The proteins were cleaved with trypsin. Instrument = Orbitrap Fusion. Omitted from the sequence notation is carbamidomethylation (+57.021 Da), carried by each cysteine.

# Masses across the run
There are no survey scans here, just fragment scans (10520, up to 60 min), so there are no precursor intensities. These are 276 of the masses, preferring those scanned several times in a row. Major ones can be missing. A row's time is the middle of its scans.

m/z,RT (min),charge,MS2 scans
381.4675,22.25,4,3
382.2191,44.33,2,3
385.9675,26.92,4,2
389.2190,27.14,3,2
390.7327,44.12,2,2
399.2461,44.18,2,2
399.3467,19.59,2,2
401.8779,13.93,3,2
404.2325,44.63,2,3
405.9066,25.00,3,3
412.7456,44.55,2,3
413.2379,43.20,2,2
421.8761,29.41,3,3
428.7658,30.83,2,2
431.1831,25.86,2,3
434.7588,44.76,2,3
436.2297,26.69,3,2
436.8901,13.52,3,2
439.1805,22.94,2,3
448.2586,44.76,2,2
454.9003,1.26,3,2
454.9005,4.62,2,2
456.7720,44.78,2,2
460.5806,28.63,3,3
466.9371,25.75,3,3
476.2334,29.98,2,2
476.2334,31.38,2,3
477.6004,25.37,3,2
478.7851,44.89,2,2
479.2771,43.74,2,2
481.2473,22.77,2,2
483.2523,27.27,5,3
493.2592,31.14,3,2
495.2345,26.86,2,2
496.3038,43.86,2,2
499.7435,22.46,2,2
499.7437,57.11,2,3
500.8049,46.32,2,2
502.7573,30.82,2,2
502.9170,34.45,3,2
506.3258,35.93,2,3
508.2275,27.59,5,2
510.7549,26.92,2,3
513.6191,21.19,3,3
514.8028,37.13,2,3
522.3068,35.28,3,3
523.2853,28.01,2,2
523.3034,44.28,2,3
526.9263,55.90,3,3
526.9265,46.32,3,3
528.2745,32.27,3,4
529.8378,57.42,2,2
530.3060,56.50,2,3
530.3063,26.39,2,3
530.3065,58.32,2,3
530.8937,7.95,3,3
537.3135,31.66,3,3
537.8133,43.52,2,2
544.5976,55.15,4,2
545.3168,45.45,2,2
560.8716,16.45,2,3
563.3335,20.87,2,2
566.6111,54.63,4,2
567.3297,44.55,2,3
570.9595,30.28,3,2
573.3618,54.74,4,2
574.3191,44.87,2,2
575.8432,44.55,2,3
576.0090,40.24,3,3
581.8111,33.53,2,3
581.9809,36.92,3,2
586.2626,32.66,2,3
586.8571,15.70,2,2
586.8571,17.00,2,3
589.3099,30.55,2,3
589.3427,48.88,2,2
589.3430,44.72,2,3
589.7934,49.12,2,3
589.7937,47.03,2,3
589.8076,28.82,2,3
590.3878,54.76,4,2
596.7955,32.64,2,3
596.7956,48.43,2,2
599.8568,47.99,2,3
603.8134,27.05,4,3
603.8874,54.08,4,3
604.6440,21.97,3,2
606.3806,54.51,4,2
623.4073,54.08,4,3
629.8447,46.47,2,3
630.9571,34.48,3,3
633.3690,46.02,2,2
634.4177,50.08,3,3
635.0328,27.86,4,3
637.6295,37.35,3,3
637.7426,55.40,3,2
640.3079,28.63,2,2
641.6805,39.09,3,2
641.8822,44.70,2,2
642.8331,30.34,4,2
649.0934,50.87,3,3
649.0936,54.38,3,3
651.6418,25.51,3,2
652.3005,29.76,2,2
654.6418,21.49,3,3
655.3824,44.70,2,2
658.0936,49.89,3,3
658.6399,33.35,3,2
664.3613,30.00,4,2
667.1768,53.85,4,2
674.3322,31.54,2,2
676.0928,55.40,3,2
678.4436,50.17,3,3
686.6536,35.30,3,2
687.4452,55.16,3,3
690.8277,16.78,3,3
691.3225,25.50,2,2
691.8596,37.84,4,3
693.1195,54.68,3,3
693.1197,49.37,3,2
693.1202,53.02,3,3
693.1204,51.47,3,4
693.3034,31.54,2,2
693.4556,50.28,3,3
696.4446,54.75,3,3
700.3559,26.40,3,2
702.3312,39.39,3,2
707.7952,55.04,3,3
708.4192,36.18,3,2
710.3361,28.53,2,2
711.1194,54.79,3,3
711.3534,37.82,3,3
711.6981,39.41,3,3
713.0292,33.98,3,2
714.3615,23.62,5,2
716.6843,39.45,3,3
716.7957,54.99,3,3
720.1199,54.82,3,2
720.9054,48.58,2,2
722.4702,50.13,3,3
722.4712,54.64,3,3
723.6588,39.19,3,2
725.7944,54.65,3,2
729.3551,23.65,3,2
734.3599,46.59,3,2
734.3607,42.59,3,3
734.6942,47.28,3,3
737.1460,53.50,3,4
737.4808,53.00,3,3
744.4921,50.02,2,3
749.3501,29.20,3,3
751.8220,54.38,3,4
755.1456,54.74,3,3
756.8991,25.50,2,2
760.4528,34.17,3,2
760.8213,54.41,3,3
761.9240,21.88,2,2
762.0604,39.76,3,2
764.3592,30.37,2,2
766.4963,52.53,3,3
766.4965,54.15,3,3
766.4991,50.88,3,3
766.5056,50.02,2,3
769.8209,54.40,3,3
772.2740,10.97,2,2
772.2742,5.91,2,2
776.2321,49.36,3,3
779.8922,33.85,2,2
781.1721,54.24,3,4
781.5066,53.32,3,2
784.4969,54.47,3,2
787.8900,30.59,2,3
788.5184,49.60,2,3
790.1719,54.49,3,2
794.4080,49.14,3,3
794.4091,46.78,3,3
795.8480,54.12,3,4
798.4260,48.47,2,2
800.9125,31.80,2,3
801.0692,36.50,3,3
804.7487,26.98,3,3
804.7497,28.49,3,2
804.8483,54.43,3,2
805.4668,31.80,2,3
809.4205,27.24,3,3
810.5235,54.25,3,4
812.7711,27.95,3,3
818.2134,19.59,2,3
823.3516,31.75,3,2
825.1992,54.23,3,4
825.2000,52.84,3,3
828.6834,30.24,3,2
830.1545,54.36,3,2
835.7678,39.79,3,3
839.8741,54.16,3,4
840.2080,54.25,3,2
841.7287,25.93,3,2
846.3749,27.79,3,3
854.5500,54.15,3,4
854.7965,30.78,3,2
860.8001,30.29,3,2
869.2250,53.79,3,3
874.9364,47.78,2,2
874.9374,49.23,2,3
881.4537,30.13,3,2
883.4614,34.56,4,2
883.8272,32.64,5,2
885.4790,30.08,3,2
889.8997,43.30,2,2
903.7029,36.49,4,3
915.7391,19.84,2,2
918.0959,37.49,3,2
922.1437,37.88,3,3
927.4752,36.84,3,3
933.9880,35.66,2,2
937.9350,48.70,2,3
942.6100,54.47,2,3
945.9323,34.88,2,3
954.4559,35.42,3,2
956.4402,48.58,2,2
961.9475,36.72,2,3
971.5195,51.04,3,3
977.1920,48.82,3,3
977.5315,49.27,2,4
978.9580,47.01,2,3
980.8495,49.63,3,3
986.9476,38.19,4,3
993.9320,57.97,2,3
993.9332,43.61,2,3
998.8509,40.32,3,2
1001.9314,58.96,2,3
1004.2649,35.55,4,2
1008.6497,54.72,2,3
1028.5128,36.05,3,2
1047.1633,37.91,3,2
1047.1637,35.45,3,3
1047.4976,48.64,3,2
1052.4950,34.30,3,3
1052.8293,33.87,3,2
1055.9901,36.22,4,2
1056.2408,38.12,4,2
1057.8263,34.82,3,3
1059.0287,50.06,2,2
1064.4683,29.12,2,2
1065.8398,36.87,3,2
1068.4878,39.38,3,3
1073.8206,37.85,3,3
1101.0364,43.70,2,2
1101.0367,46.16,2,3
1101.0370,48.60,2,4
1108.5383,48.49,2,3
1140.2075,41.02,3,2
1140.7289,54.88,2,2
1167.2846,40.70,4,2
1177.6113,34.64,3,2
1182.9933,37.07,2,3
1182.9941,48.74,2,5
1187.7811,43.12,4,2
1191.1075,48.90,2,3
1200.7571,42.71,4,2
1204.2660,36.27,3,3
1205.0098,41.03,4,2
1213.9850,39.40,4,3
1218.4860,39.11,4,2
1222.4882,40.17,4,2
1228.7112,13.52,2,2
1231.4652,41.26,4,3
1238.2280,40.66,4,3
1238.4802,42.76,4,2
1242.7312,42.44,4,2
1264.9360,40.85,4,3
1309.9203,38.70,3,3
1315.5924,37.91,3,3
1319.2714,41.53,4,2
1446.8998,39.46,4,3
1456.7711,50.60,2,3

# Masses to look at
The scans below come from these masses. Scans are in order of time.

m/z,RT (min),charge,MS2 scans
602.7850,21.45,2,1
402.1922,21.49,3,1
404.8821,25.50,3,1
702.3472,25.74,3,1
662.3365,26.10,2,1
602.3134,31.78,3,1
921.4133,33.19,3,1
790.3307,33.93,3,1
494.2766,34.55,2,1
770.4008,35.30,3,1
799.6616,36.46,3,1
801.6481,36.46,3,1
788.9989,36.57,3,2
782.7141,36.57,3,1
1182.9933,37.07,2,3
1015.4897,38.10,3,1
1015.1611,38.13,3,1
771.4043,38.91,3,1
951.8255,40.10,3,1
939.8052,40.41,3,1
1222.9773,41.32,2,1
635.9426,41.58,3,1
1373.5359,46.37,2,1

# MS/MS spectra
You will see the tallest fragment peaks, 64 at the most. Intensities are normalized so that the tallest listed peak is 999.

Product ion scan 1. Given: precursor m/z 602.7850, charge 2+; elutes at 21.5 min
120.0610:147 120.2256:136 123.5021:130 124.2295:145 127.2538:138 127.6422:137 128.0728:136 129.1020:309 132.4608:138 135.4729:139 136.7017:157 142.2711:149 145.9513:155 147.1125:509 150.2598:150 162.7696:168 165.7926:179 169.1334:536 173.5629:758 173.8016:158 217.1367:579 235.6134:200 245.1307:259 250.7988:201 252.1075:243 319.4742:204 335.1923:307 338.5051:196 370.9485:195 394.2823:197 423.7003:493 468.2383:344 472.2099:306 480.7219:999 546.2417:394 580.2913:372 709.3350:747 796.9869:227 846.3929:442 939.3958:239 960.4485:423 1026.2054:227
Ranked matches:
1. LMNHESSASTK	confident, 99%
Identified fragments:
- y1-H2O, 129.1020
- y1, 147.1125
- a2, 217.1367
- b2, 245.1307
- int(NH), 252.1075
- y3, 335.1923
- y8^2, 423.7003
- y9-NH3^2, 472.2099
- y9^2, 480.7219
- y10^2, 546.2417
- y6, 580.2913
- y7, 709.3350
- y8, 846.3929
- b9-H2O, 939.3958

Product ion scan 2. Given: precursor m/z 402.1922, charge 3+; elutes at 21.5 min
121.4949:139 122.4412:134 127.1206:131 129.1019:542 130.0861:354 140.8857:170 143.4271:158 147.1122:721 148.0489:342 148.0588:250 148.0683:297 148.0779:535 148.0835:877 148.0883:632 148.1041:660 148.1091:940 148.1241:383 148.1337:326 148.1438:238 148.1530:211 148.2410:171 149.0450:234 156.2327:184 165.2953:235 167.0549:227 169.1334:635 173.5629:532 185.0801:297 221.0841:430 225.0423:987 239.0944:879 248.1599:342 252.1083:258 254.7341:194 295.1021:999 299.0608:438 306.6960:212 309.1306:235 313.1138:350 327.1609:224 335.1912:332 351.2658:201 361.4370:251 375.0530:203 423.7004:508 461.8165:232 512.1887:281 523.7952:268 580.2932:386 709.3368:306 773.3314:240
The same neutral mass as scan 1, in a different charge state and at about the same time. Shared peaks include scan 1's y1, y3, y6, y7 and y8^2.
Ranked matches:
1. LMNHESSASTK	confident, 99%
Identified fragments:
- y1-H2O, 129.1019
- y1-NH3, 130.0861
- y1, 147.1122
- y2, 248.1599
- y3, 335.1912
- y8^2, 423.7004
- y6, 580.2932
- y7, 709.3368

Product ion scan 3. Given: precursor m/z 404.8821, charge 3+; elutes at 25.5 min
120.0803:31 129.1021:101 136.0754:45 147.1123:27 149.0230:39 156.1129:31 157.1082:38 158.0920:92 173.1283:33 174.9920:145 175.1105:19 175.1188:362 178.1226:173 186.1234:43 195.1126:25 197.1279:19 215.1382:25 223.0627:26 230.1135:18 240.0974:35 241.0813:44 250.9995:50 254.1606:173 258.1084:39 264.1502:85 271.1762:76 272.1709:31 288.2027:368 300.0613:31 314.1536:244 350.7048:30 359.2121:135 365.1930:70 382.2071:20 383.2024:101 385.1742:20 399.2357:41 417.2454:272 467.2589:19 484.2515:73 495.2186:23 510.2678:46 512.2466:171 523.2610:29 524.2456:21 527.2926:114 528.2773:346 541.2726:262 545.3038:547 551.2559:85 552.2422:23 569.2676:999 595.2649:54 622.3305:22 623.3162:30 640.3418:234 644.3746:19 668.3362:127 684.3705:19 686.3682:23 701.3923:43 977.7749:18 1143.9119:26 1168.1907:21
Ranked matches:
1. RPEEGVQELR	confident, 99%
Identified fragments:
- y1-H2O, 157.1082
- y1-NH3, 158.0920
- y1, 175.1188
- int(QE-CO), 230.1135
- int(QE-H2O), 240.0974
- b2, 254.1606
- int(QE), 258.1084
- y4-H2O^2, 264.1502
- y2-NH3, 271.1762
- y2, 288.2027
- b3-H2O, 365.1930
- b3, 383.2024
- y3-H2O, 399.2357
- y3, 417.2454
- a4, 484.2515
- b4-NH3, 495.2186
- b4, 512.2466
- y4-H2O, 527.2926
- y4-NH3, 528.2773
- a5, 541.2726
- y4, 545.3038
- b5-H2O, 551.2559
- b5-NH3, 552.2422
- b5, 569.2676
- a6, 640.3418
- y5, 644.3746
- b6, 668.3362
- y6-NH3, 684.3705
- y6, 701.3923

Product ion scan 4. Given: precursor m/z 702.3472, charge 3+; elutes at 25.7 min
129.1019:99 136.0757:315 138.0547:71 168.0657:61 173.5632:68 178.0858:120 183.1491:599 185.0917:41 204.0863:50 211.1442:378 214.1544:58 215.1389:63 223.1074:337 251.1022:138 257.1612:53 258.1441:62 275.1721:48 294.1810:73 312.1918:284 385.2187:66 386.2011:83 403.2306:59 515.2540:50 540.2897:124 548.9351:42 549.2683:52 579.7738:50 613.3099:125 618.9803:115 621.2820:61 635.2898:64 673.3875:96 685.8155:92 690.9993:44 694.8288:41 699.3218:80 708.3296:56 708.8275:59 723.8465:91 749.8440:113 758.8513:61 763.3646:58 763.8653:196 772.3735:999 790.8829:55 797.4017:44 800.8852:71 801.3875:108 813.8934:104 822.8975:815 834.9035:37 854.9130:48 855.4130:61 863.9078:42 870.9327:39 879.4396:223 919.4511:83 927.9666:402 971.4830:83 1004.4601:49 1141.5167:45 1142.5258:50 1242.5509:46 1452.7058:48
Ranked matches:
1. YSPITPGYR[+14.0157]HSYEHQQK	unlikely, 30%
2. YSPITPGYRHSYE[+14.0157]HQQK	unlikely, 15%
The fragments leave the site open.
Identified fragments under the best match:
- y1-H2O, 129.1019
- imm. Y, 136.0757
- int(PI-CO), 183.1491
- int(SP), 185.0917
- int(PI), 211.1442
- int(IT), 215.1389
- a2, 223.1074
- b2, 251.1022
- y2-H2O, 257.1612
- y2-NH3, 258.1441
- y2, 275.1721
- int(PIT-H2O), 294.1810
- int(PIT), 312.1918
- y3-H2O, 385.2187
- y3-NH3, 386.2011
- y3, 403.2306
- y4, 540.2897
- y15^3, 618.9803
- y11^2, 723.8465
- y12-H2O^2, 763.3646
- y12-NH3^2, 763.8653
- y12^2, 772.3735
- y13-H2O^2, 813.8934
- y13^2, 822.8975
- y14-NH3^2, 870.9327
- y15-NH3^2, 919.4511
- y15^2, 927.9666
- y16^2, 971.4830

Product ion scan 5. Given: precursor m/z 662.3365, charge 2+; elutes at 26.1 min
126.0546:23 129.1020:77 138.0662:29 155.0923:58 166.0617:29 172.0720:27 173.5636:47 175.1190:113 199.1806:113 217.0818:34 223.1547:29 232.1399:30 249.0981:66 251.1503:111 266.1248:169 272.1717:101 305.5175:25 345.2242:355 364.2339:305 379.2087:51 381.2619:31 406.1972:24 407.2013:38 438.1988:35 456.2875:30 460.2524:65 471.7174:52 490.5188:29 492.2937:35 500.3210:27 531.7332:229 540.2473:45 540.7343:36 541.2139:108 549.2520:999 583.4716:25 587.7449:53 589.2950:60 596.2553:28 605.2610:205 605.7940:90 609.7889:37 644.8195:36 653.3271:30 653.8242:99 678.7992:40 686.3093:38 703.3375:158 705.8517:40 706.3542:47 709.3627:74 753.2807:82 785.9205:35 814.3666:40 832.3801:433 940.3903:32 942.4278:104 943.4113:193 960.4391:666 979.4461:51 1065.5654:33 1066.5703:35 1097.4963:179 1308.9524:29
Ranked matches:
1. LLHQENEDLGR	confident, 99%
Identified fragments:
- y1, 175.1190
- a2, 199.1806
- int(LH-CO), 223.1547
- y2, 232.1399
- int(LH), 251.1503
- int(HQ), 266.1248
- y3, 345.2242
- b3, 364.2339
- int(LHQ), 379.2087
- y4, 460.2524
- y8-H2O^2, 471.7174
- b4, 492.2937
- y9-H2O^2, 540.2473
- y9-NH3^2, 540.7343
- y9^2, 549.2520
- y5, 589.2950
- y10^2, 605.7940
- precursor-H2O^2, 653.3271
- precursor-NH3^2, 653.8242
- y6-NH3, 686.3093
- y6, 703.3375
- y7-H2O, 814.3666
- y7, 832.3801
- y8-H2O, 942.4278
- y8-NH3, 943.4113
- y8, 960.4391
- b8, 979.4461
- y9, 1097.4963

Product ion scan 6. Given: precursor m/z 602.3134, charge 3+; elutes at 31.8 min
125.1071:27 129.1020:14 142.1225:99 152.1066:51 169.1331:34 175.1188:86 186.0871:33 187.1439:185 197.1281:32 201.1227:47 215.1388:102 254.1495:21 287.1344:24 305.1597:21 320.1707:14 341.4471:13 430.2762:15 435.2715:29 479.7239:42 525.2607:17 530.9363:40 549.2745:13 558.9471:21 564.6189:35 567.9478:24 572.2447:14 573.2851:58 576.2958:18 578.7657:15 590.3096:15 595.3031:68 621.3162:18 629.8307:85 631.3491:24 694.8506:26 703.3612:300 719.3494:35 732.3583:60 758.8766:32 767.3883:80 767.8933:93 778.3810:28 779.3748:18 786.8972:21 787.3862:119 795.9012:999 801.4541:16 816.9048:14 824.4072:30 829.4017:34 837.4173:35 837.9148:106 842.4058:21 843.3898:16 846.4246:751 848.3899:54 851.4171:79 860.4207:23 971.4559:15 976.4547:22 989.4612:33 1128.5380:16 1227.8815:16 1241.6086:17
Ranked matches:
1. LTGQFIREQHCLFR	confident, 99%
Identified fragments:
- y1, 175.1188
- int(GQ), 186.0871
- a2, 187.1439
- b2-H2O, 197.1281
- b2, 215.1388
- b3-H2O, 254.1495
- int(TGQ), 287.1344
- y2-NH3, 305.1597
- y3, 435.2715
- y12^3, 530.9363
- y13^3, 564.6189
- y8^2, 573.2851
- y4, 595.3031
- y9-NH3^2, 621.3162
- y9^2, 629.8307
- y10-NH3^2, 694.8506
- y10^2, 703.3612
- y5, 732.3583
- y11-NH3^2, 758.8766
- y11^2, 767.3883
- y11^2 13C, 767.8933
- y12-H2O^2, 786.8972
- y12-NH3^2, 787.3862
- y12^2, 795.9012
- y13-H2O^2, 837.4173
- y13-NH3^2, 837.9148
- y6-NH3, 843.3898
- y13^2, 846.4246
- y6, 860.4207
- y7-H2O, 971.4559
- y7, 989.4612
- y8-NH3, 1128.5380

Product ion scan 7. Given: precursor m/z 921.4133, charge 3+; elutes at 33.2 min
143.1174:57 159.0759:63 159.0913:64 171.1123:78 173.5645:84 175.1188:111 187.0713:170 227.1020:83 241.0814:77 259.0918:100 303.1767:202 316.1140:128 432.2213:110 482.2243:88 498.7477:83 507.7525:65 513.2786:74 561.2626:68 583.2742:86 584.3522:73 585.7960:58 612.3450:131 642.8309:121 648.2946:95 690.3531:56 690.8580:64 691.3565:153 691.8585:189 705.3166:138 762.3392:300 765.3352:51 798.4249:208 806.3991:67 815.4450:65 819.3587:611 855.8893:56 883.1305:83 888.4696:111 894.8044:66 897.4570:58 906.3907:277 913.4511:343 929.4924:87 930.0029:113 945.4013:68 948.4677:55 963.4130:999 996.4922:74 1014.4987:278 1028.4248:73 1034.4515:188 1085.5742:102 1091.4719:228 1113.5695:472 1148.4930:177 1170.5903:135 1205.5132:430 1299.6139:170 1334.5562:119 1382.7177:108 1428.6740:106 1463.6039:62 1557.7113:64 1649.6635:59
Ranked matches:
1. AVARDVWDTVGEEEGGGAGSGGGSEEGAR	confident, 99%
Identified fragments:
- a2, 143.1174
- int(GE-CO), 159.0759
- imm. W, 159.0913
- b2, 171.1123
- y1, 175.1188
- int(GE), 187.0713
- int(EE-H2O), 241.0814
- int(EE), 259.0918
- y3, 303.1767
- int(GEE), 316.1140
- y4, 432.2213
- b9-H2O^2, 498.7477
- b9^2, 507.7525
- b5, 513.2786
- y5, 561.2626
- a6, 584.3522
- b11^2, 585.7960
- b6, 612.3450
- y6, 648.2946
- y7, 705.3166
- y8, 762.3392
- b7, 798.4249
- y9, 819.3587
- b17-H2O^2, 855.8893
- y10, 906.3907
- b8, 913.4511
- y11-H2O, 945.4013
- y11, 963.4130
- b9-H2O, 996.4922
- b9, 1014.4987
- y12, 1034.4515
- a10, 1085.5742
- y13, 1091.4719
- b10, 1113.5695
- y14, 1148.4930
- b11, 1170.5903
- y15, 1205.5132
- y16, 1334.5562
- b13, 1428.6740
- y17, 1463.6039
- b14, 1557.7113
- y19, 1649.6635

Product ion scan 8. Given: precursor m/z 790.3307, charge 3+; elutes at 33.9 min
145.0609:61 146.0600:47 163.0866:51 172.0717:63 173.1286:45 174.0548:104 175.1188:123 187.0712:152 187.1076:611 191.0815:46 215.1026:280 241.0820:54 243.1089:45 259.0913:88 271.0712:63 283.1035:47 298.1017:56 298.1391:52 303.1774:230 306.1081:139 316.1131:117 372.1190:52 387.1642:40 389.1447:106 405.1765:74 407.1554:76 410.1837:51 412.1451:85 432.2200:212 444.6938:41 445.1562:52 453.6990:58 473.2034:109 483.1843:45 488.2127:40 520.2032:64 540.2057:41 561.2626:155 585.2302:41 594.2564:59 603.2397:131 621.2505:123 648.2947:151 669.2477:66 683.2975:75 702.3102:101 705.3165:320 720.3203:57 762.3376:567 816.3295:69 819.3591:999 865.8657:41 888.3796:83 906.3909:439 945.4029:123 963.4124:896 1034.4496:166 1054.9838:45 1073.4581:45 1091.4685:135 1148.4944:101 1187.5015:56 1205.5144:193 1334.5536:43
Against scan 7, the neutral mass is about 393.25 Da lighter. The peaks in common include that scan's y8, y9, y11, y12, y13, y14, y15 and y16. Shifted by that mass: scan 7's b7 to 405.1765 (b3 here), b8 to 520.2032 (b4 here), b9 to 621.2505 (b5 here), b10 to 720.3203 (b6 here).
Ranked matches:
1. DVW[+3.9949]DTVGEEEGGGAGSGGGSEEGAR	probable, 90%
Identified fragments:
- int(GS), 145.0609
- int(GGG), 172.0717
- y1, 175.1188
- int(GE), 187.0712
- a2, 187.1076
- b2, 215.1026
- int(EE-H2O), 241.0820
- int(GGGA), 243.1089
- int(EE), 259.0913
- int(GEE-H2O), 298.1017
- y3, 303.1774
- int(W[+3.9949]D), 306.1081
- int(GEE), 316.1131
- b3-H2O, 387.1642
- int(W[+3.9949]DT-H2O), 389.1447
- b3, 405.1765
- int(W[+3.9949]DT), 407.1554
- y9^2, 410.1837
- y4, 432.2200
- y10-H2O^2, 444.6938
- int(GEEE), 445.1562
- y10^2, 453.6990
- y11-H2O^2, 473.2034
- b4, 520.2032
- y5, 561.2626
- y15-H2O^2, 594.2564
- b5-H2O, 603.2397
- b5, 621.2505
- y6, 648.2947
- b6-H2O, 702.3102
- y7, 705.3165
- b6, 720.3203
- y8, 762.3376
- y19-H2O^2, 816.3295
- y9, 819.3591
- y20-H2O^2, 865.8657
- b8-H2O, 888.3796
- b8, 906.3909
- y11-H2O, 945.4029
- y11, 963.4124
- y12, 1034.4496
- y13-H2O, 1073.4581
- y13, 1091.4685
- y14, 1148.4944
- y15-H2O, 1187.5015
- y15, 1205.5144
- y16, 1334.5536

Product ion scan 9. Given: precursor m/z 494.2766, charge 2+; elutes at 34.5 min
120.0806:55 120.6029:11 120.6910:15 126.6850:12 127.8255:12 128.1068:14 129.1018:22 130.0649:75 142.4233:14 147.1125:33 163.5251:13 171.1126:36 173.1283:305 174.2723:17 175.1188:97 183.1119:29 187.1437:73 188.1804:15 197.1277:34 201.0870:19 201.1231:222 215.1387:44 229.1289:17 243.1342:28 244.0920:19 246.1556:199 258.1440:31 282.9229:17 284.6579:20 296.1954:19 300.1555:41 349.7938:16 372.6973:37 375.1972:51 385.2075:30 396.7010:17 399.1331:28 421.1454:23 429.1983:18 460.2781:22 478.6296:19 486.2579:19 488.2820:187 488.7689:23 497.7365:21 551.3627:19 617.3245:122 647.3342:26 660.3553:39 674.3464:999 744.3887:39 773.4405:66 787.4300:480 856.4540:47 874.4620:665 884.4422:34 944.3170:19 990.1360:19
Ranked matches:
1. ISIGELEAR	confident, 99%
Identified fragments:
- int(IG), 171.1126
- a2, 173.1283
- y1, 175.1188
- b2-H2O, 183.1119
- int(EA), 201.0870
- b2, 201.1231
- int(EL-CO), 215.1387
- y2-NH3, 229.1289
- int(EL), 243.1342
- y2, 246.1556
- int(SIG), 258.1440
- b3-H2O, 296.1954
- int(IGE), 300.1555
- y3, 375.1972
- int(GELE), 429.1983
- y4, 488.2820
- y5, 617.3245
- y6, 674.3464
- y7, 787.4300
- y8-H2O, 856.4540
- y8, 874.4620

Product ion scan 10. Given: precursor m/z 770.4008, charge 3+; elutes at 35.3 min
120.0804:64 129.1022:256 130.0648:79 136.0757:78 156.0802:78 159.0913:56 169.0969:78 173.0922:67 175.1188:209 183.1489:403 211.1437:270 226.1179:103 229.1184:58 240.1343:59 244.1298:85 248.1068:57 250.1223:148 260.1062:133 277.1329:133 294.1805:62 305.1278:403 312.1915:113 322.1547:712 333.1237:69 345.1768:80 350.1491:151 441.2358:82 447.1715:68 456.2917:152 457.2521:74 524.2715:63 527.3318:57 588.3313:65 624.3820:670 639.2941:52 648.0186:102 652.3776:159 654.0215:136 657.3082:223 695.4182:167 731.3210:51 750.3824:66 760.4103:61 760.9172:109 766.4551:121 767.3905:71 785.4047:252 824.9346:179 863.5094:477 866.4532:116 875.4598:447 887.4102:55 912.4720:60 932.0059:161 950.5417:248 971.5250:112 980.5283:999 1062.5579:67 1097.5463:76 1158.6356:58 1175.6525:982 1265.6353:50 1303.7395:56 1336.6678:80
Ranked matches:
1. WYPLTETDKPQSPAAPAPALR	confident, 99%
Identified fragments:
- imm. Y, 136.0757
- imm. W, 159.0913
- int(PA), 169.0969
- y1, 175.1188
- int(PL-CO), 183.1489
- int(PL), 211.1437
- int(PQ), 226.1179
- int(PAA), 240.1343
- int(DK), 244.1298
- int(PLT-H2O), 294.1805
- int(PLT), 312.1915
- a2, 322.1547
- int(TDK), 345.1768
- b2, 350.1491
- int(PLTE), 441.2358
- int(TETD), 447.1715
- y4, 456.2917
- y5, 527.3318
- y12^2, 588.3313
- y6, 624.3820
- y13^2, 652.3776
- y19^3, 654.0215
- int(PLTETD), 657.3082
- y7, 695.4182
- y15^2, 760.4103
- y15^2 13C, 760.9172
- y8, 766.4551
- y16^2, 824.9346
- y9, 863.5094
- y17-H2O^2, 866.4532
- y17^2, 875.4598
- y18^2, 932.0059
- y10, 950.5417
- y19-H2O^2, 971.5250
- y19^2, 980.5283
- y12-NH3, 1158.6356
- y12, 1175.6525
- y13, 1303.7395

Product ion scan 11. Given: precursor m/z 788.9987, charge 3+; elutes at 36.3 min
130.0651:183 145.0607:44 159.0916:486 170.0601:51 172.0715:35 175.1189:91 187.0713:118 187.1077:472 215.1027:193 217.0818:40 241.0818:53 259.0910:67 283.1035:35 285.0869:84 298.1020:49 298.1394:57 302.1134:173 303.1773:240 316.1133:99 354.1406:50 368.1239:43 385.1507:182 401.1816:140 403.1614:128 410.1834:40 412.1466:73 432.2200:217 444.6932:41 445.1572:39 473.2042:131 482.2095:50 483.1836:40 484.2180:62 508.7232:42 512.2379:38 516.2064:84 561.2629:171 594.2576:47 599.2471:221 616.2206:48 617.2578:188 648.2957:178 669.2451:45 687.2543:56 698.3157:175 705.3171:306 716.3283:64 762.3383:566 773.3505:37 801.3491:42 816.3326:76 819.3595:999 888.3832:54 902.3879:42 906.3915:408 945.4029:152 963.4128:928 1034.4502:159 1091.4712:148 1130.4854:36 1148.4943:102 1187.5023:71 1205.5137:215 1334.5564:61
Against scan 8, this peptide measures about 4.00 Da lighter. The peaks in common include that scan's y9, y9^2, y11, y12, y13, y14, y15 and y16. Shifted by that mass: that scan's b3 to 401.1816, b4 to 516.2064, b5 to 617.2578, b6 to 716.3283, b8 to 902.3879.
Ranked matches:
1. DVWDTVGEEEGGGAGSGGGSEEGAR	confident, 99%
Identified fragments:
- int(GS), 145.0607
- imm. W, 159.0916
- int(GGG), 172.0715
- y1, 175.1189
- int(GE), 187.0713
- a2, 187.1077
- b2, 215.1027
- int(DT), 217.0818
- int(EE-H2O), 241.0818
- int(EE), 259.0910
- int(GEE-H2O), 298.1020
- int(WD), 302.1134
- y3, 303.1773
- int(GEE), 316.1133
- int(WDT-H2O), 385.1507
- b3, 401.1816
- int(WDT), 403.1614
- y9^2, 410.1834
- y4, 432.2200
- y10-H2O^2, 444.6932
- int(GEEE), 445.1572
- y11-H2O^2, 473.2042
- y11^2, 482.2095
- y12-H2O^2, 508.7232
- b4, 516.2064
- y5, 561.2629
- y15-H2O^2, 594.2576
- b5-H2O, 599.2471
- b5, 617.2578
- y6, 648.2957
- b6-H2O, 698.3157
- y7, 705.3171
- b6, 716.3283
- y8, 762.3383
- b7, 773.3505
- y9-H2O, 801.3491
- y19-H2O^2, 816.3326
- y9, 819.3595
- y10-H2O, 888.3832
- b8, 902.3879
- y10, 906.3915
- y11-H2O, 945.4029
- y11, 963.4128
- y12, 1034.4502
- y13, 1091.4712
- y14-H2O, 1130.4854
- y14, 1148.4943
- y15-H2O, 1187.5023
- y15, 1205.5137
- y16, 1334.5564

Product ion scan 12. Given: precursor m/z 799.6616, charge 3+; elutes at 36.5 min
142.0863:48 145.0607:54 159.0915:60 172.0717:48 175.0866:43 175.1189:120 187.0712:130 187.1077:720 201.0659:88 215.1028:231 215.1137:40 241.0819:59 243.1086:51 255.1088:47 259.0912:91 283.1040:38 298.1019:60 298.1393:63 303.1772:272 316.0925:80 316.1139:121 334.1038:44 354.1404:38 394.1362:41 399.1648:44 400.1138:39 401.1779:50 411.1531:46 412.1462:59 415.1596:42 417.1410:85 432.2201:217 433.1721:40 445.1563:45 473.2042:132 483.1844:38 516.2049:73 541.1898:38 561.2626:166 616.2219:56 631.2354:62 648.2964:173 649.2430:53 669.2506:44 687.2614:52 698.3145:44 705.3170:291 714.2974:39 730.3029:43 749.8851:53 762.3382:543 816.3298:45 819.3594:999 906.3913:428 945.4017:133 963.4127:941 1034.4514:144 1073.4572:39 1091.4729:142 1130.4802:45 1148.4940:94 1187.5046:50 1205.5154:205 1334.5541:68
Against scan 11, this peptide measures about 31.99 Da heavier. The peaks in common include that scan's y9, y10, y11, y12, y13, y14, y15 and y16. Moved by the same mass: that scan's b3 to 433.1721, b5 to 649.2430.
Ranked matches:
1. DVW[+31.9898]DTVGEEEGGGAGSGGGSEEGAR	probable, 85%
Identified fragments:
- int(GS), 145.0607
- imm. W, 159.0915
- int(GGG), 172.0717
- y1, 175.1189
- int(GE), 187.0712
- a2, 187.1077
- b2, 215.1028
- int(EE-H2O), 241.0819
- int(GGGA), 243.1086
- int(EE), 259.0912
- int(GEE-H2O), 298.1019
- y3, 303.1772
- int(GEE), 316.1139
- int(W[+31.9898]D), 334.1038
- y9-H2O^2, 401.1779
- b3-H2O, 415.1596
- y4, 432.2201
- b3, 433.1721
- int(GEEE), 445.1563
- y11-H2O^2, 473.2042
- y5, 561.2626
- b5-H2O, 631.2354
- y6, 648.2964
- b5, 649.2430
- y7, 705.3170
- b6-H2O, 730.3029
- y8, 762.3382
- y19-H2O^2, 816.3298
- y9, 819.3594
- y10, 906.3913
- y11-H2O, 945.4017
- y11, 963.4127
- y12, 1034.4514
- y13-H2O, 1073.4572
- y13, 1091.4729
- y14-H2O, 1130.4802
- y14, 1148.4940
- y15-H2O, 1187.5046
- y15, 1205.5154
- y16, 1334.5541

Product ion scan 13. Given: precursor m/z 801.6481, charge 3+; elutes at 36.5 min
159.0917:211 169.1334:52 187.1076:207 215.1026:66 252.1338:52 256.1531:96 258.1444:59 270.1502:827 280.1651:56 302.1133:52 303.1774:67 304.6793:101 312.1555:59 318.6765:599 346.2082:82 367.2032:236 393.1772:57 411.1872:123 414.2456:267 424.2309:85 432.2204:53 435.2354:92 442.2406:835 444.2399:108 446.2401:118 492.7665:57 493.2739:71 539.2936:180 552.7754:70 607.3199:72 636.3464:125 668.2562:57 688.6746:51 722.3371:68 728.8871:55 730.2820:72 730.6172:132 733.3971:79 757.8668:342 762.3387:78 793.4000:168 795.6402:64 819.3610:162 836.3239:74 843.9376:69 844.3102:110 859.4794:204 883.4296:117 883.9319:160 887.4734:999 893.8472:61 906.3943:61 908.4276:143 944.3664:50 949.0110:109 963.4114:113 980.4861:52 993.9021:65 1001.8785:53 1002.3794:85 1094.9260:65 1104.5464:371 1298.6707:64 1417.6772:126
Ranked matches:
1. DVWDTVGEEEGGGAGSGGGSEEGAR plus a calcium ion in place of two protons (+37.947 Da), site not determined	possible, 40%
Identified fragments:
- imm. W, 159.0917
- a2, 187.1076
- b2, 215.1026
- y3, 303.1774
- y4, 432.2204
- y22^3, 668.2562
- y23^3, 730.2820
- y23^3 13C, 730.6172
- y8, 762.3387
- precursor-H2O^3, 795.6402
- y9, 819.3610
- y19^2, 844.3102
- y20^2, 893.8472
- y10, 906.3943
- y21^2, 944.3664
- y11, 963.4114
- y22^2, 1001.8785
- y22^2 13C, 1002.3794
- y23^2, 1094.9260

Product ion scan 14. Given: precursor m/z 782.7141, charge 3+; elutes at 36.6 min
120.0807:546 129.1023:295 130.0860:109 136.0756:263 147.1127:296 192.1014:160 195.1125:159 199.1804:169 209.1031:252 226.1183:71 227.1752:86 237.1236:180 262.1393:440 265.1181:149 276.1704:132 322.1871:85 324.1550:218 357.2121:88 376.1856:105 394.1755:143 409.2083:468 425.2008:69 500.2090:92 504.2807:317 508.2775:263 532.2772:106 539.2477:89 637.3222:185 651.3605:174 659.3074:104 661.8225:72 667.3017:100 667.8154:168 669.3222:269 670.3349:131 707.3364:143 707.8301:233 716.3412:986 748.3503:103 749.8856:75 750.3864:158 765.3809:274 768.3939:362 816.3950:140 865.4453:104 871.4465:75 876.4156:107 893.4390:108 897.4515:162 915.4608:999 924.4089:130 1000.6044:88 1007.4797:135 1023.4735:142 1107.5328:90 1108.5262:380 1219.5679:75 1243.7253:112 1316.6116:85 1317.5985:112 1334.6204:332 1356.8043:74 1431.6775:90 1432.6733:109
Ranked matches:
1. YTFKEVFPPETNQQEVFDK	confident, 99%
Identified fragments:
- imm. F, 120.0807
- y1-H2O, 129.1023
- y1-NH3, 130.0860
- imm. Y, 136.0756
- y1, 147.1127
- int(PP), 195.1125
- a2, 237.1236
- y2, 262.1393
- b2, 265.1181
- int(FK), 276.1704
- int(PPE), 324.1550
- int(KEV), 357.2121
- b6-NH3^2, 376.1856
- b3-H2O, 394.1755
- y3, 409.2083
- int(PPET), 425.2008
- int(NQQE), 500.2090
- int(FKEV), 504.2807
- y4, 508.2775
- int(PPETN), 539.2477
- y5, 637.3222
- y11-NH3^2, 659.3074
- b11-NH3^2, 661.8225
- int(PPETNQ), 667.3017
- y11^2, 667.8154
- b5, 669.3222
- b11^2, 670.3349
- y12-H2O^2, 707.3364
- y12-NH3^2, 707.8301
- y12^2, 716.3412
- y6-NH3, 748.3503
- b6-H2O, 750.3864
- y6, 765.3809
- b6, 768.3939
- y7-NH3, 876.4156
- y7, 893.4390
- b7-H2O, 897.4515
- b7, 915.4608
- y8, 1007.4797
- y9, 1108.5262
- y10-H2O, 1219.5679
- y11-H2O, 1316.6116
- y11-NH3, 1317.5985
- y11, 1334.6204
- y12, 1431.6775
- y12 13C, 1432.6733

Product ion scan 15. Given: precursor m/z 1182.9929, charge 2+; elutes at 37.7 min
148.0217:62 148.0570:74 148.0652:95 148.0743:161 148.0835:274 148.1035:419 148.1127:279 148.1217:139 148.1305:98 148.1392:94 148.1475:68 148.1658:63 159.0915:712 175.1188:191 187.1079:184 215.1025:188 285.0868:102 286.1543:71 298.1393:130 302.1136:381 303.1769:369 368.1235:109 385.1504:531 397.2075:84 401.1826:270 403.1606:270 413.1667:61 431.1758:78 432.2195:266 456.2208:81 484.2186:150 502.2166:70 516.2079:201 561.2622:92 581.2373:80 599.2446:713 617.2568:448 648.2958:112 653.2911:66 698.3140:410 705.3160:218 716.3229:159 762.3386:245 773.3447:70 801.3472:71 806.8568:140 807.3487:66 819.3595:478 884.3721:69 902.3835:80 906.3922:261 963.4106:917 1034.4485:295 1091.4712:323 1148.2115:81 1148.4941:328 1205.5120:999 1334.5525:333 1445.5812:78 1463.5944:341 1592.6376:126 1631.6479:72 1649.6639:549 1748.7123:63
Same neutral mass as scan 11, in a different charge state. Shared peaks include scan 11's y9, y10, y11, y12, y13, y14, y15 and y16.
Ranked matches:
1. DVWDTVGEEEGGGAGSGGGSEEGAR	confident, 99%
Identified fragments:
- imm. W, 159.0915
- y1, 175.1188
- a2, 187.1079
- b2, 215.1025
- y3-NH3, 286.1543
- int(WD), 302.1136
- y3, 303.1769
- int(WDT-H2O), 385.1504
- b3, 401.1826
- int(WDT), 403.1606
- y4, 432.2195
- b4, 516.2079
- y5, 561.2622
- b5-H2O, 599.2446
- b5, 617.2568
- y6, 648.2958
- b6-H2O, 698.3140
- y7, 705.3160
- b6, 716.3229
- y8, 762.3386
- b7, 773.3447
- y9-H2O, 801.3472
- y9, 819.3595
- b8-H2O, 884.3721
- b8, 902.3835
- y10, 906.3922
- y11, 963.4106
- y12, 1034.4485
- y13, 1091.4712
- y14, 1148.4941
- y15, 1205.5120
- y16, 1334.5525
- y17-H2O, 1445.5812
- y17, 1463.5944
- y18, 1592.6376
- y19-H2O, 1631.6479
- y19, 1649.6639

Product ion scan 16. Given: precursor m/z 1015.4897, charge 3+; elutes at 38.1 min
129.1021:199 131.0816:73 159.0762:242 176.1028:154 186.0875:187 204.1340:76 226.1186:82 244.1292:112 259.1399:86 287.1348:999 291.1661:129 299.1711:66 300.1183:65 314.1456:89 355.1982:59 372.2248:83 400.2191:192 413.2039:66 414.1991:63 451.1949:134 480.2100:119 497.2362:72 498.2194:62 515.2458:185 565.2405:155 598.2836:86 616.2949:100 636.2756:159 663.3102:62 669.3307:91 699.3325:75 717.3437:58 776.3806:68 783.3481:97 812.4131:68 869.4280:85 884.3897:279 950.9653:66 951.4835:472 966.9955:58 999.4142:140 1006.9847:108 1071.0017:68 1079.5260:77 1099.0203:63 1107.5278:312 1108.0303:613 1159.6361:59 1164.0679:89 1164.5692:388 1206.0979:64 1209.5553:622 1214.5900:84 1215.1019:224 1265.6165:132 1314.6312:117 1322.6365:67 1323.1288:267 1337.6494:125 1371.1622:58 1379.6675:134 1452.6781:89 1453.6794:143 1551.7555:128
Ranked matches:
1. TGQLDTSLGQQ[+0.9840]YSIVDKPIDTFANCSGK	possible, 45%
2. TGQLDTSLGQ[+0.9840]QYSIVDKPIDTFANCSGK	possible, 45%
The fragments leave the site open.
Identified fragments under the best match:
- y1-H2O, 129.1021
- a2, 131.0816
- b2, 159.0762
- int(GQ), 186.0875
- y2, 204.1340
- int(DK), 244.1292
- a3, 259.1399
- b3, 287.1348
- y3, 291.1661
- int(GQL), 299.1711
- a4, 372.2248
- b4, 400.2191
- int(GQLD), 414.1991
- y4, 451.1949
- b5-H2O, 497.2362
- b5-NH3, 498.2194
- b5, 515.2458
- y5, 565.2405
- b6-H2O, 598.2836
- b6, 616.2949
- y6, 636.2756
- y12^2, 669.3307
- y14^2, 776.3806
- y7, 783.3481
- y8, 884.3897
- y9, 999.4142
- y11, 1209.5553
- y22^2, 1215.1019
- y23^2, 1265.6165
- y24^2, 1323.1288
- y12, 1337.6494
- y25-NH3^2, 1371.1622
- y25^2, 1379.6675
- y13, 1452.6781
- y13 13C, 1453.6794
- y14, 1551.7555

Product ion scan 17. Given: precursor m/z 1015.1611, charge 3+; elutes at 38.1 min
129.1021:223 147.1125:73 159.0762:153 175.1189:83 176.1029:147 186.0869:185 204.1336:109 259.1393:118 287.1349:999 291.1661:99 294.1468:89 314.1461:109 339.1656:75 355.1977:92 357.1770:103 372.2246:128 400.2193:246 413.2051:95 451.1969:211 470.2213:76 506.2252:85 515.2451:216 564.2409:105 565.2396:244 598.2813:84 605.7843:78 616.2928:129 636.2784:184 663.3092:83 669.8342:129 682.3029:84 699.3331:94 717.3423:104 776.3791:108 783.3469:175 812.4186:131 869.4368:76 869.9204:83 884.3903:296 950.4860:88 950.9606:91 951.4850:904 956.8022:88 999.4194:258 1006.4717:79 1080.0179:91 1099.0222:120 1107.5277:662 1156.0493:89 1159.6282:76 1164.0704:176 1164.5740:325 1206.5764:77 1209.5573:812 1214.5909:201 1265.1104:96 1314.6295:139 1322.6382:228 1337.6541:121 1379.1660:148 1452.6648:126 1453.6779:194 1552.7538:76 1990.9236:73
Ranked matches:
1. TGQLDTSLGQQYSIVDKPIDTFANCSGK	confident, 99%
Identified fragments:
- y1-H2O, 129.1021
- y1, 147.1125
- b2, 159.0762
- int(GQ), 186.0869
- y2, 204.1336
- a3, 259.1393
- b3, 287.1349
- y3, 291.1661
- int(GQQ), 314.1461
- int(QLD), 357.1770
- a4, 372.2246
- b4, 400.2193
- y4, 451.1969
- b5, 515.2451
- y5, 565.2396
- b6-H2O, 598.2813
- b6, 616.2928
- y6, 636.2784
- y14^2, 776.3791
- y7, 783.3469
- y8, 884.3903
- y9, 999.4194
- y11, 1209.5573
- y22^2, 1214.5909
- y23^2, 1265.1104
- y24^2, 1322.6382
- y12, 1337.6541
- y25^2, 1379.1660
- y13, 1452.6648
- y13 13C, 1453.6779

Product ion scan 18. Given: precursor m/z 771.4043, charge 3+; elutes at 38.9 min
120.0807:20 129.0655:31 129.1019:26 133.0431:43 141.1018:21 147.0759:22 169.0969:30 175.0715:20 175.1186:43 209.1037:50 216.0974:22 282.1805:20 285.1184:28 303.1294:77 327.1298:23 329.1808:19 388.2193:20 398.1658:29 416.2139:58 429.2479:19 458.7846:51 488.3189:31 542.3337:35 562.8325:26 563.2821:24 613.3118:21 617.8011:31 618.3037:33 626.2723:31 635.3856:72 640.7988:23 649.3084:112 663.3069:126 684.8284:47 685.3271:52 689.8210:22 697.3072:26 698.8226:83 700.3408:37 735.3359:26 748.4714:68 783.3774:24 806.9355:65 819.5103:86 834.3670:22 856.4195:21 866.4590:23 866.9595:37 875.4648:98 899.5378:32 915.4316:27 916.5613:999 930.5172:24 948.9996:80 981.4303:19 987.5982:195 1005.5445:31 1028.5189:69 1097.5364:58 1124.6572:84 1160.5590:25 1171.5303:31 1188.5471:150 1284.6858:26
Ranked matches:
1. SSQLFHTNLCHAPALFLLSR	confident, 99%
Identified fragments:
- imm. F, 120.0807
- imm. C(cam), 133.0431
- int(AP-CO), 141.1018
- a2, 147.0759
- int(AP), 169.0969
- b2, 175.0715
- y1, 175.1186
- int(HA), 209.1037
- int(SQ), 216.0974
- int(PAL), 282.1805
- b3-H2O, 285.1184
- b3, 303.1294
- int(SQL), 329.1808
- a4, 388.2193
- b4, 416.2139
- int(PALF), 429.2479
- y8^2, 458.7846
- y4, 488.3189
- int(PALFL), 542.3337
- y10^2, 562.8325
- b5, 563.2821
- y5, 635.3856
- b11^2, 663.3069
- b12-H2O^2, 689.8210
- b12^2, 698.8226
- b6, 700.3408
- y6, 748.4714
- b7-H2O, 783.3774
- y14^2, 806.9355
- y7, 819.5103
- y15-H2O^2, 866.4590
- y15-H2O^2 13C, 866.9595
- y15^2, 875.4648
- y8-NH3, 899.5378
- b8, 915.4316
- y8, 916.5613
- y16^2, 948.9996
- y9, 987.5982
- y17^2, 1005.5445
- b9, 1028.5189
- y10, 1124.6572
- a10, 1160.5590
- b10-NH3, 1171.5303
- b10, 1188.5471
- y11, 1284.6858

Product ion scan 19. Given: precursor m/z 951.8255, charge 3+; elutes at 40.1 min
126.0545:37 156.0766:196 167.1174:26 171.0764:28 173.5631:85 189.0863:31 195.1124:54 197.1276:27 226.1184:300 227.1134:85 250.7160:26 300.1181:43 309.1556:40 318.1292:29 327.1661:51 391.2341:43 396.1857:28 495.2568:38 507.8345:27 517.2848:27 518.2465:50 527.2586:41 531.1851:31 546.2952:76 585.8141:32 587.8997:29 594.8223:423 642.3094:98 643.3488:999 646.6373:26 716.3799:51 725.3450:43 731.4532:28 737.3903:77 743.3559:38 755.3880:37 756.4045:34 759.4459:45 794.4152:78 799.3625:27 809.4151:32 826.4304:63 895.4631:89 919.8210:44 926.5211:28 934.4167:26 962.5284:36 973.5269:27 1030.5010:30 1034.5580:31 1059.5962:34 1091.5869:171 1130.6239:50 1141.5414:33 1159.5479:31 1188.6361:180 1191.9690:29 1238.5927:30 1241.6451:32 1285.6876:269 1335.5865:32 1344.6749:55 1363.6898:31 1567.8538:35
Ranked matches:
1. TSELSPQTSVELAPQPPPVTGPIGSGVAH	confident, 99%
Identified fragments:
- y1, 156.0766
- int(PP-CO), 167.1174
- b2-H2O, 171.0764
- b2, 189.0863
- int(PP), 195.1124
- int(PV), 197.1276
- int(PQ), 226.1184
- y2, 227.1134
- b3-H2O, 300.1181
- int(PQT-H2O), 309.1556
- b3, 318.1292
- int(PQT), 327.1661
- int(PPPV), 391.2341
- b5, 518.2465
- y6, 527.2586
- y12^2, 546.2952
- y13-H2O^2, 585.8141
- y13^2, 594.8223
- int(PQTSVE), 642.3094
- y14^2, 643.3488
- b7-H2O, 725.3450
- y8, 737.3903
- b7, 743.3559
- y9, 794.4152
- y10, 895.4631
- b10, 1030.5010
- y12, 1091.5869
- b11-H2O, 1141.5414
- b11, 1159.5479
- y13, 1188.6361
- y14, 1285.6876

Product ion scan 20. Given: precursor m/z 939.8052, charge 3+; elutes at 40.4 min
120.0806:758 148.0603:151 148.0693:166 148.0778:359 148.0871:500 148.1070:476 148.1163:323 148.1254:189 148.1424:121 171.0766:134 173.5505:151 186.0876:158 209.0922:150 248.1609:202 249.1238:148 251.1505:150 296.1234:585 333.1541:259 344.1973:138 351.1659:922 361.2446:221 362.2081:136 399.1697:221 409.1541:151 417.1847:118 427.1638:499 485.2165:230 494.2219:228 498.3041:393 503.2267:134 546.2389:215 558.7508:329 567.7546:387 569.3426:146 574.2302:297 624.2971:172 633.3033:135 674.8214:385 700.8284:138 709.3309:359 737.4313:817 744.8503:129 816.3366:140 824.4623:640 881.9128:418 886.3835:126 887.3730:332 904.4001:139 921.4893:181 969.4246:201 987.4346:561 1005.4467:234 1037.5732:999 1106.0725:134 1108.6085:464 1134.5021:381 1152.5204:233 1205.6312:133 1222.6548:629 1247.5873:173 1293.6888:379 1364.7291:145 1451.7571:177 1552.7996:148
Ranked matches:
1. QPSMFQNATFLTSAANAVNSPAAHLTK	confident, 99%
Identified fragments:
- imm. F, 120.0806
- int(NA), 186.0876
- b2-NH3, 209.0922
- y2, 248.1609
- int(TF), 249.1238
- int(HL), 251.1505
- b3-NH3, 296.1234
- int(TFL-H2O), 344.1973
- y3, 361.2446
- int(TFL), 362.2081
- b4-NH3, 427.1638
- y4, 498.3041
- y5, 569.3426
- b5-NH3, 574.2302
- y7, 737.4313
- b7-NH3, 816.3366
- y8, 824.4623
- b8-H2O, 886.3835
- b8-NH3, 887.3730
- b8, 904.4001
- b9-H2O, 987.4346
- b9, 1005.4467
- y10, 1037.5732
- y11, 1108.6085
- b10-H2O, 1134.5021
- b10, 1152.5204
- y12-NH3, 1205.6312
- y12, 1222.6548
- b11-H2O, 1247.5873
- y13, 1293.6888
- y14, 1364.7291
- y15, 1451.7571
- y16, 1552.7996

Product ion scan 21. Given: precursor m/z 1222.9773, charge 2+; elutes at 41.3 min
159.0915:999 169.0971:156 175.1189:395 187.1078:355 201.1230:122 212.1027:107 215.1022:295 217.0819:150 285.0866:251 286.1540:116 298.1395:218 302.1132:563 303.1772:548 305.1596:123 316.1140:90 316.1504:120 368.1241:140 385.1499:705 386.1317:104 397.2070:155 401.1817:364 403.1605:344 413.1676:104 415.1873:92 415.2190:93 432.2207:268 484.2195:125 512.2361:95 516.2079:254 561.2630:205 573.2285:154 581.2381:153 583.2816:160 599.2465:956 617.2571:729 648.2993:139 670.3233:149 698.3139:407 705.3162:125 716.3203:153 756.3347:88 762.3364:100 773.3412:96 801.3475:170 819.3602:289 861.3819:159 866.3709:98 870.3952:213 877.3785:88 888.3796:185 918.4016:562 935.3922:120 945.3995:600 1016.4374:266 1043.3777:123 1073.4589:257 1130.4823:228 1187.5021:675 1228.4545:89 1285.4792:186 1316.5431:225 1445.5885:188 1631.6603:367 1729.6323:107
Relative to scan 11, this peptide measures about 79.97 Da heavier. Recurring here: scan 11's y1, y3, y4, y5, y6, y7, y8 and y9. Moved by the same mass: that scan's y11 to 1043.3777, y14 to 1228.4545, y15 to 1285.4792.
Ranked matches:
1. DVWDTVGEEEGGGAGS[+79.9663]GGGSEEGAR	confident, 98%
Identified fragments:
- imm. W, 159.0915
- y1, 175.1189
- a2, 187.1078
- int(TV), 201.1230
- b2, 215.1022
- int(DT), 217.0819
- y3-NH3, 286.1540
- int(DTV-H2O), 298.1395
- int(WD), 302.1132
- y3, 303.1772
- int(GEE), 316.1140
- int(DTV), 316.1504
- int(WDT-H2O), 385.1499
- b3, 401.1817
- int(WDT), 403.1605
- y4, 432.2207
- b4, 516.2079
- y5, 561.2630
- b5-H2O, 599.2465
- b5, 617.2571
- y6, 648.2993
- b6-H2O, 698.3139
- y7, 705.3162
- b6, 716.3203
- y8, 762.3364
- b7, 773.3412
- y9-H2O, 801.3475
- y9, 819.3602
- y10-H3PO4, 888.3796
- y11-H3PO4, 945.3995
- y12-H3PO4, 1016.4374
- y11, 1043.3777
- y13-H3PO4, 1073.4589
- y14-H3PO4, 1130.4823
- y15-H3PO4, 1187.5021
- y14, 1228.4545
- y15, 1285.4792
- y16-H3PO4, 1316.5431
- y17-H3PO4, 1445.5885
- y19-H3PO4, 1631.6603
- y19, 1729.6323

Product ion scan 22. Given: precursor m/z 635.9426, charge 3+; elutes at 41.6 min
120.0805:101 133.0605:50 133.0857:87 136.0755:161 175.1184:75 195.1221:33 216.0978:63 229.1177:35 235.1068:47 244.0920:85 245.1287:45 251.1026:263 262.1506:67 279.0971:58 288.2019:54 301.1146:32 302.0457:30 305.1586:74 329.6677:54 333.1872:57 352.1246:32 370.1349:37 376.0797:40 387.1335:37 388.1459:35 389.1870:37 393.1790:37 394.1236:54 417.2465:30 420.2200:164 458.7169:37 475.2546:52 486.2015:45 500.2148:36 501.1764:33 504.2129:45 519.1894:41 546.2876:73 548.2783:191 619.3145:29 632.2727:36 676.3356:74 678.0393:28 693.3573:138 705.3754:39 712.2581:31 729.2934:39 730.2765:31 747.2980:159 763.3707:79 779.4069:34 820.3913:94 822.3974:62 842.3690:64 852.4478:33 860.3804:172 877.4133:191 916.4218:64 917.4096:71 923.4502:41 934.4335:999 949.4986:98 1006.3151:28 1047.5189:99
Ranked matches:
1. DYDFEQANTEFEELR	confident, 99%
Identified fragments:
- imm. F, 120.0805
- imm. Y, 136.0755
- y1, 175.1184
- a2, 251.1026
- b2, 279.0971
- y2, 288.2019
- b3, 394.1236
- y3, 417.2465
- y4, 546.2876
- y5-NH3, 676.3356
- y5, 693.3573
- y6, 822.3974
- y7, 923.4502
Likely co-fragmented peptide: DQGSMLDLIGGGSQQSASR/3 at m/z 636.30, with b2 244.0920, y2 262.1506, b3 301.1146, y3 333.1872, b4 388.1459, y4 420.2200, b5 519.1894, y5 548.2783, b6 632.2727, b7 747.2980, y7 763.3707, y8 820.3913, b8 860.3804, y9 877.4133, y10 934.4335, y11 1047.5189

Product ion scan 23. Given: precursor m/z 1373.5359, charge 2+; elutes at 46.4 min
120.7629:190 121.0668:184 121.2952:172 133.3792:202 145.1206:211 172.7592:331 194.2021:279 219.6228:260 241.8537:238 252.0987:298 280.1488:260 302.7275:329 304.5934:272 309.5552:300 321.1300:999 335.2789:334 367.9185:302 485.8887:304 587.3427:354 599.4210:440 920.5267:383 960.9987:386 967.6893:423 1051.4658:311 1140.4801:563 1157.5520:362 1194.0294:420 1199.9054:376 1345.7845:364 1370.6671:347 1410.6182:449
Ranked matches: no confident match

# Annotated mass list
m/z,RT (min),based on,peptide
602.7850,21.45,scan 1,LMNHESSASTK
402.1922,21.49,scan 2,LMNHESSASTK
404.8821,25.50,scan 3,RPEEGVQELR
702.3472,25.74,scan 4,YSPITPGYR[+14.0157]HSYEHQQK (only a guess)
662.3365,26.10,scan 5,LLHQENEDLGR
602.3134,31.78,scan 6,LTGQFIREQHCLFR
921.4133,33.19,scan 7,AVARDVWDTVGEEEGGGAGSGGGSEEGAR
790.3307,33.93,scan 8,DVW[+3.9949]DTVGEEEGGGAGSGGGSEEGAR
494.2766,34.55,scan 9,ISIGELEAR
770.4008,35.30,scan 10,WYPLTETDKPQSPAAPAPALR
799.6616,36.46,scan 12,DVW[+31.9898]DTVGEEEGGGAGSGGGSEEGAR
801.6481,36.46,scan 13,"DVWDTVGEEEGGGAGSGGGSEEGAR and a calcium ion in place of two protons (+37.947 Da), position not fixed by the fragments (only a guess)"
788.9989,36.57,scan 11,DVWDTVGEEEGGGAGSGGGSEEGAR
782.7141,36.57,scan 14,YTFKEVFPPETNQQEVFDK
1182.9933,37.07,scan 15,DVWDTVGEEEGGGAGSGGGSEEGAR
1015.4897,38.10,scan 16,TGQLDTSLGQQ[+0.9840]YSIVDKPIDTFANCSGK (site uncertain)
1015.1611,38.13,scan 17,TGQLDTSLGQQYSIVDKPIDTFANCSGK
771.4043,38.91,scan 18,SSQLFHTNLCHAPALFLLSR
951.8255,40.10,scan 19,TSELSPQTSVELAPQPPPVTGPIGSGVAH
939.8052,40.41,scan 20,QPSMFQNATFLTSAANAVNSPAAHLTK
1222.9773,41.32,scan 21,DVWDTVGEEEGGGAGS[+79.9663]GGGSEEGAR
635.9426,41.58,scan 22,DYDFEQANTEFEELR
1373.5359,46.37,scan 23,not assigned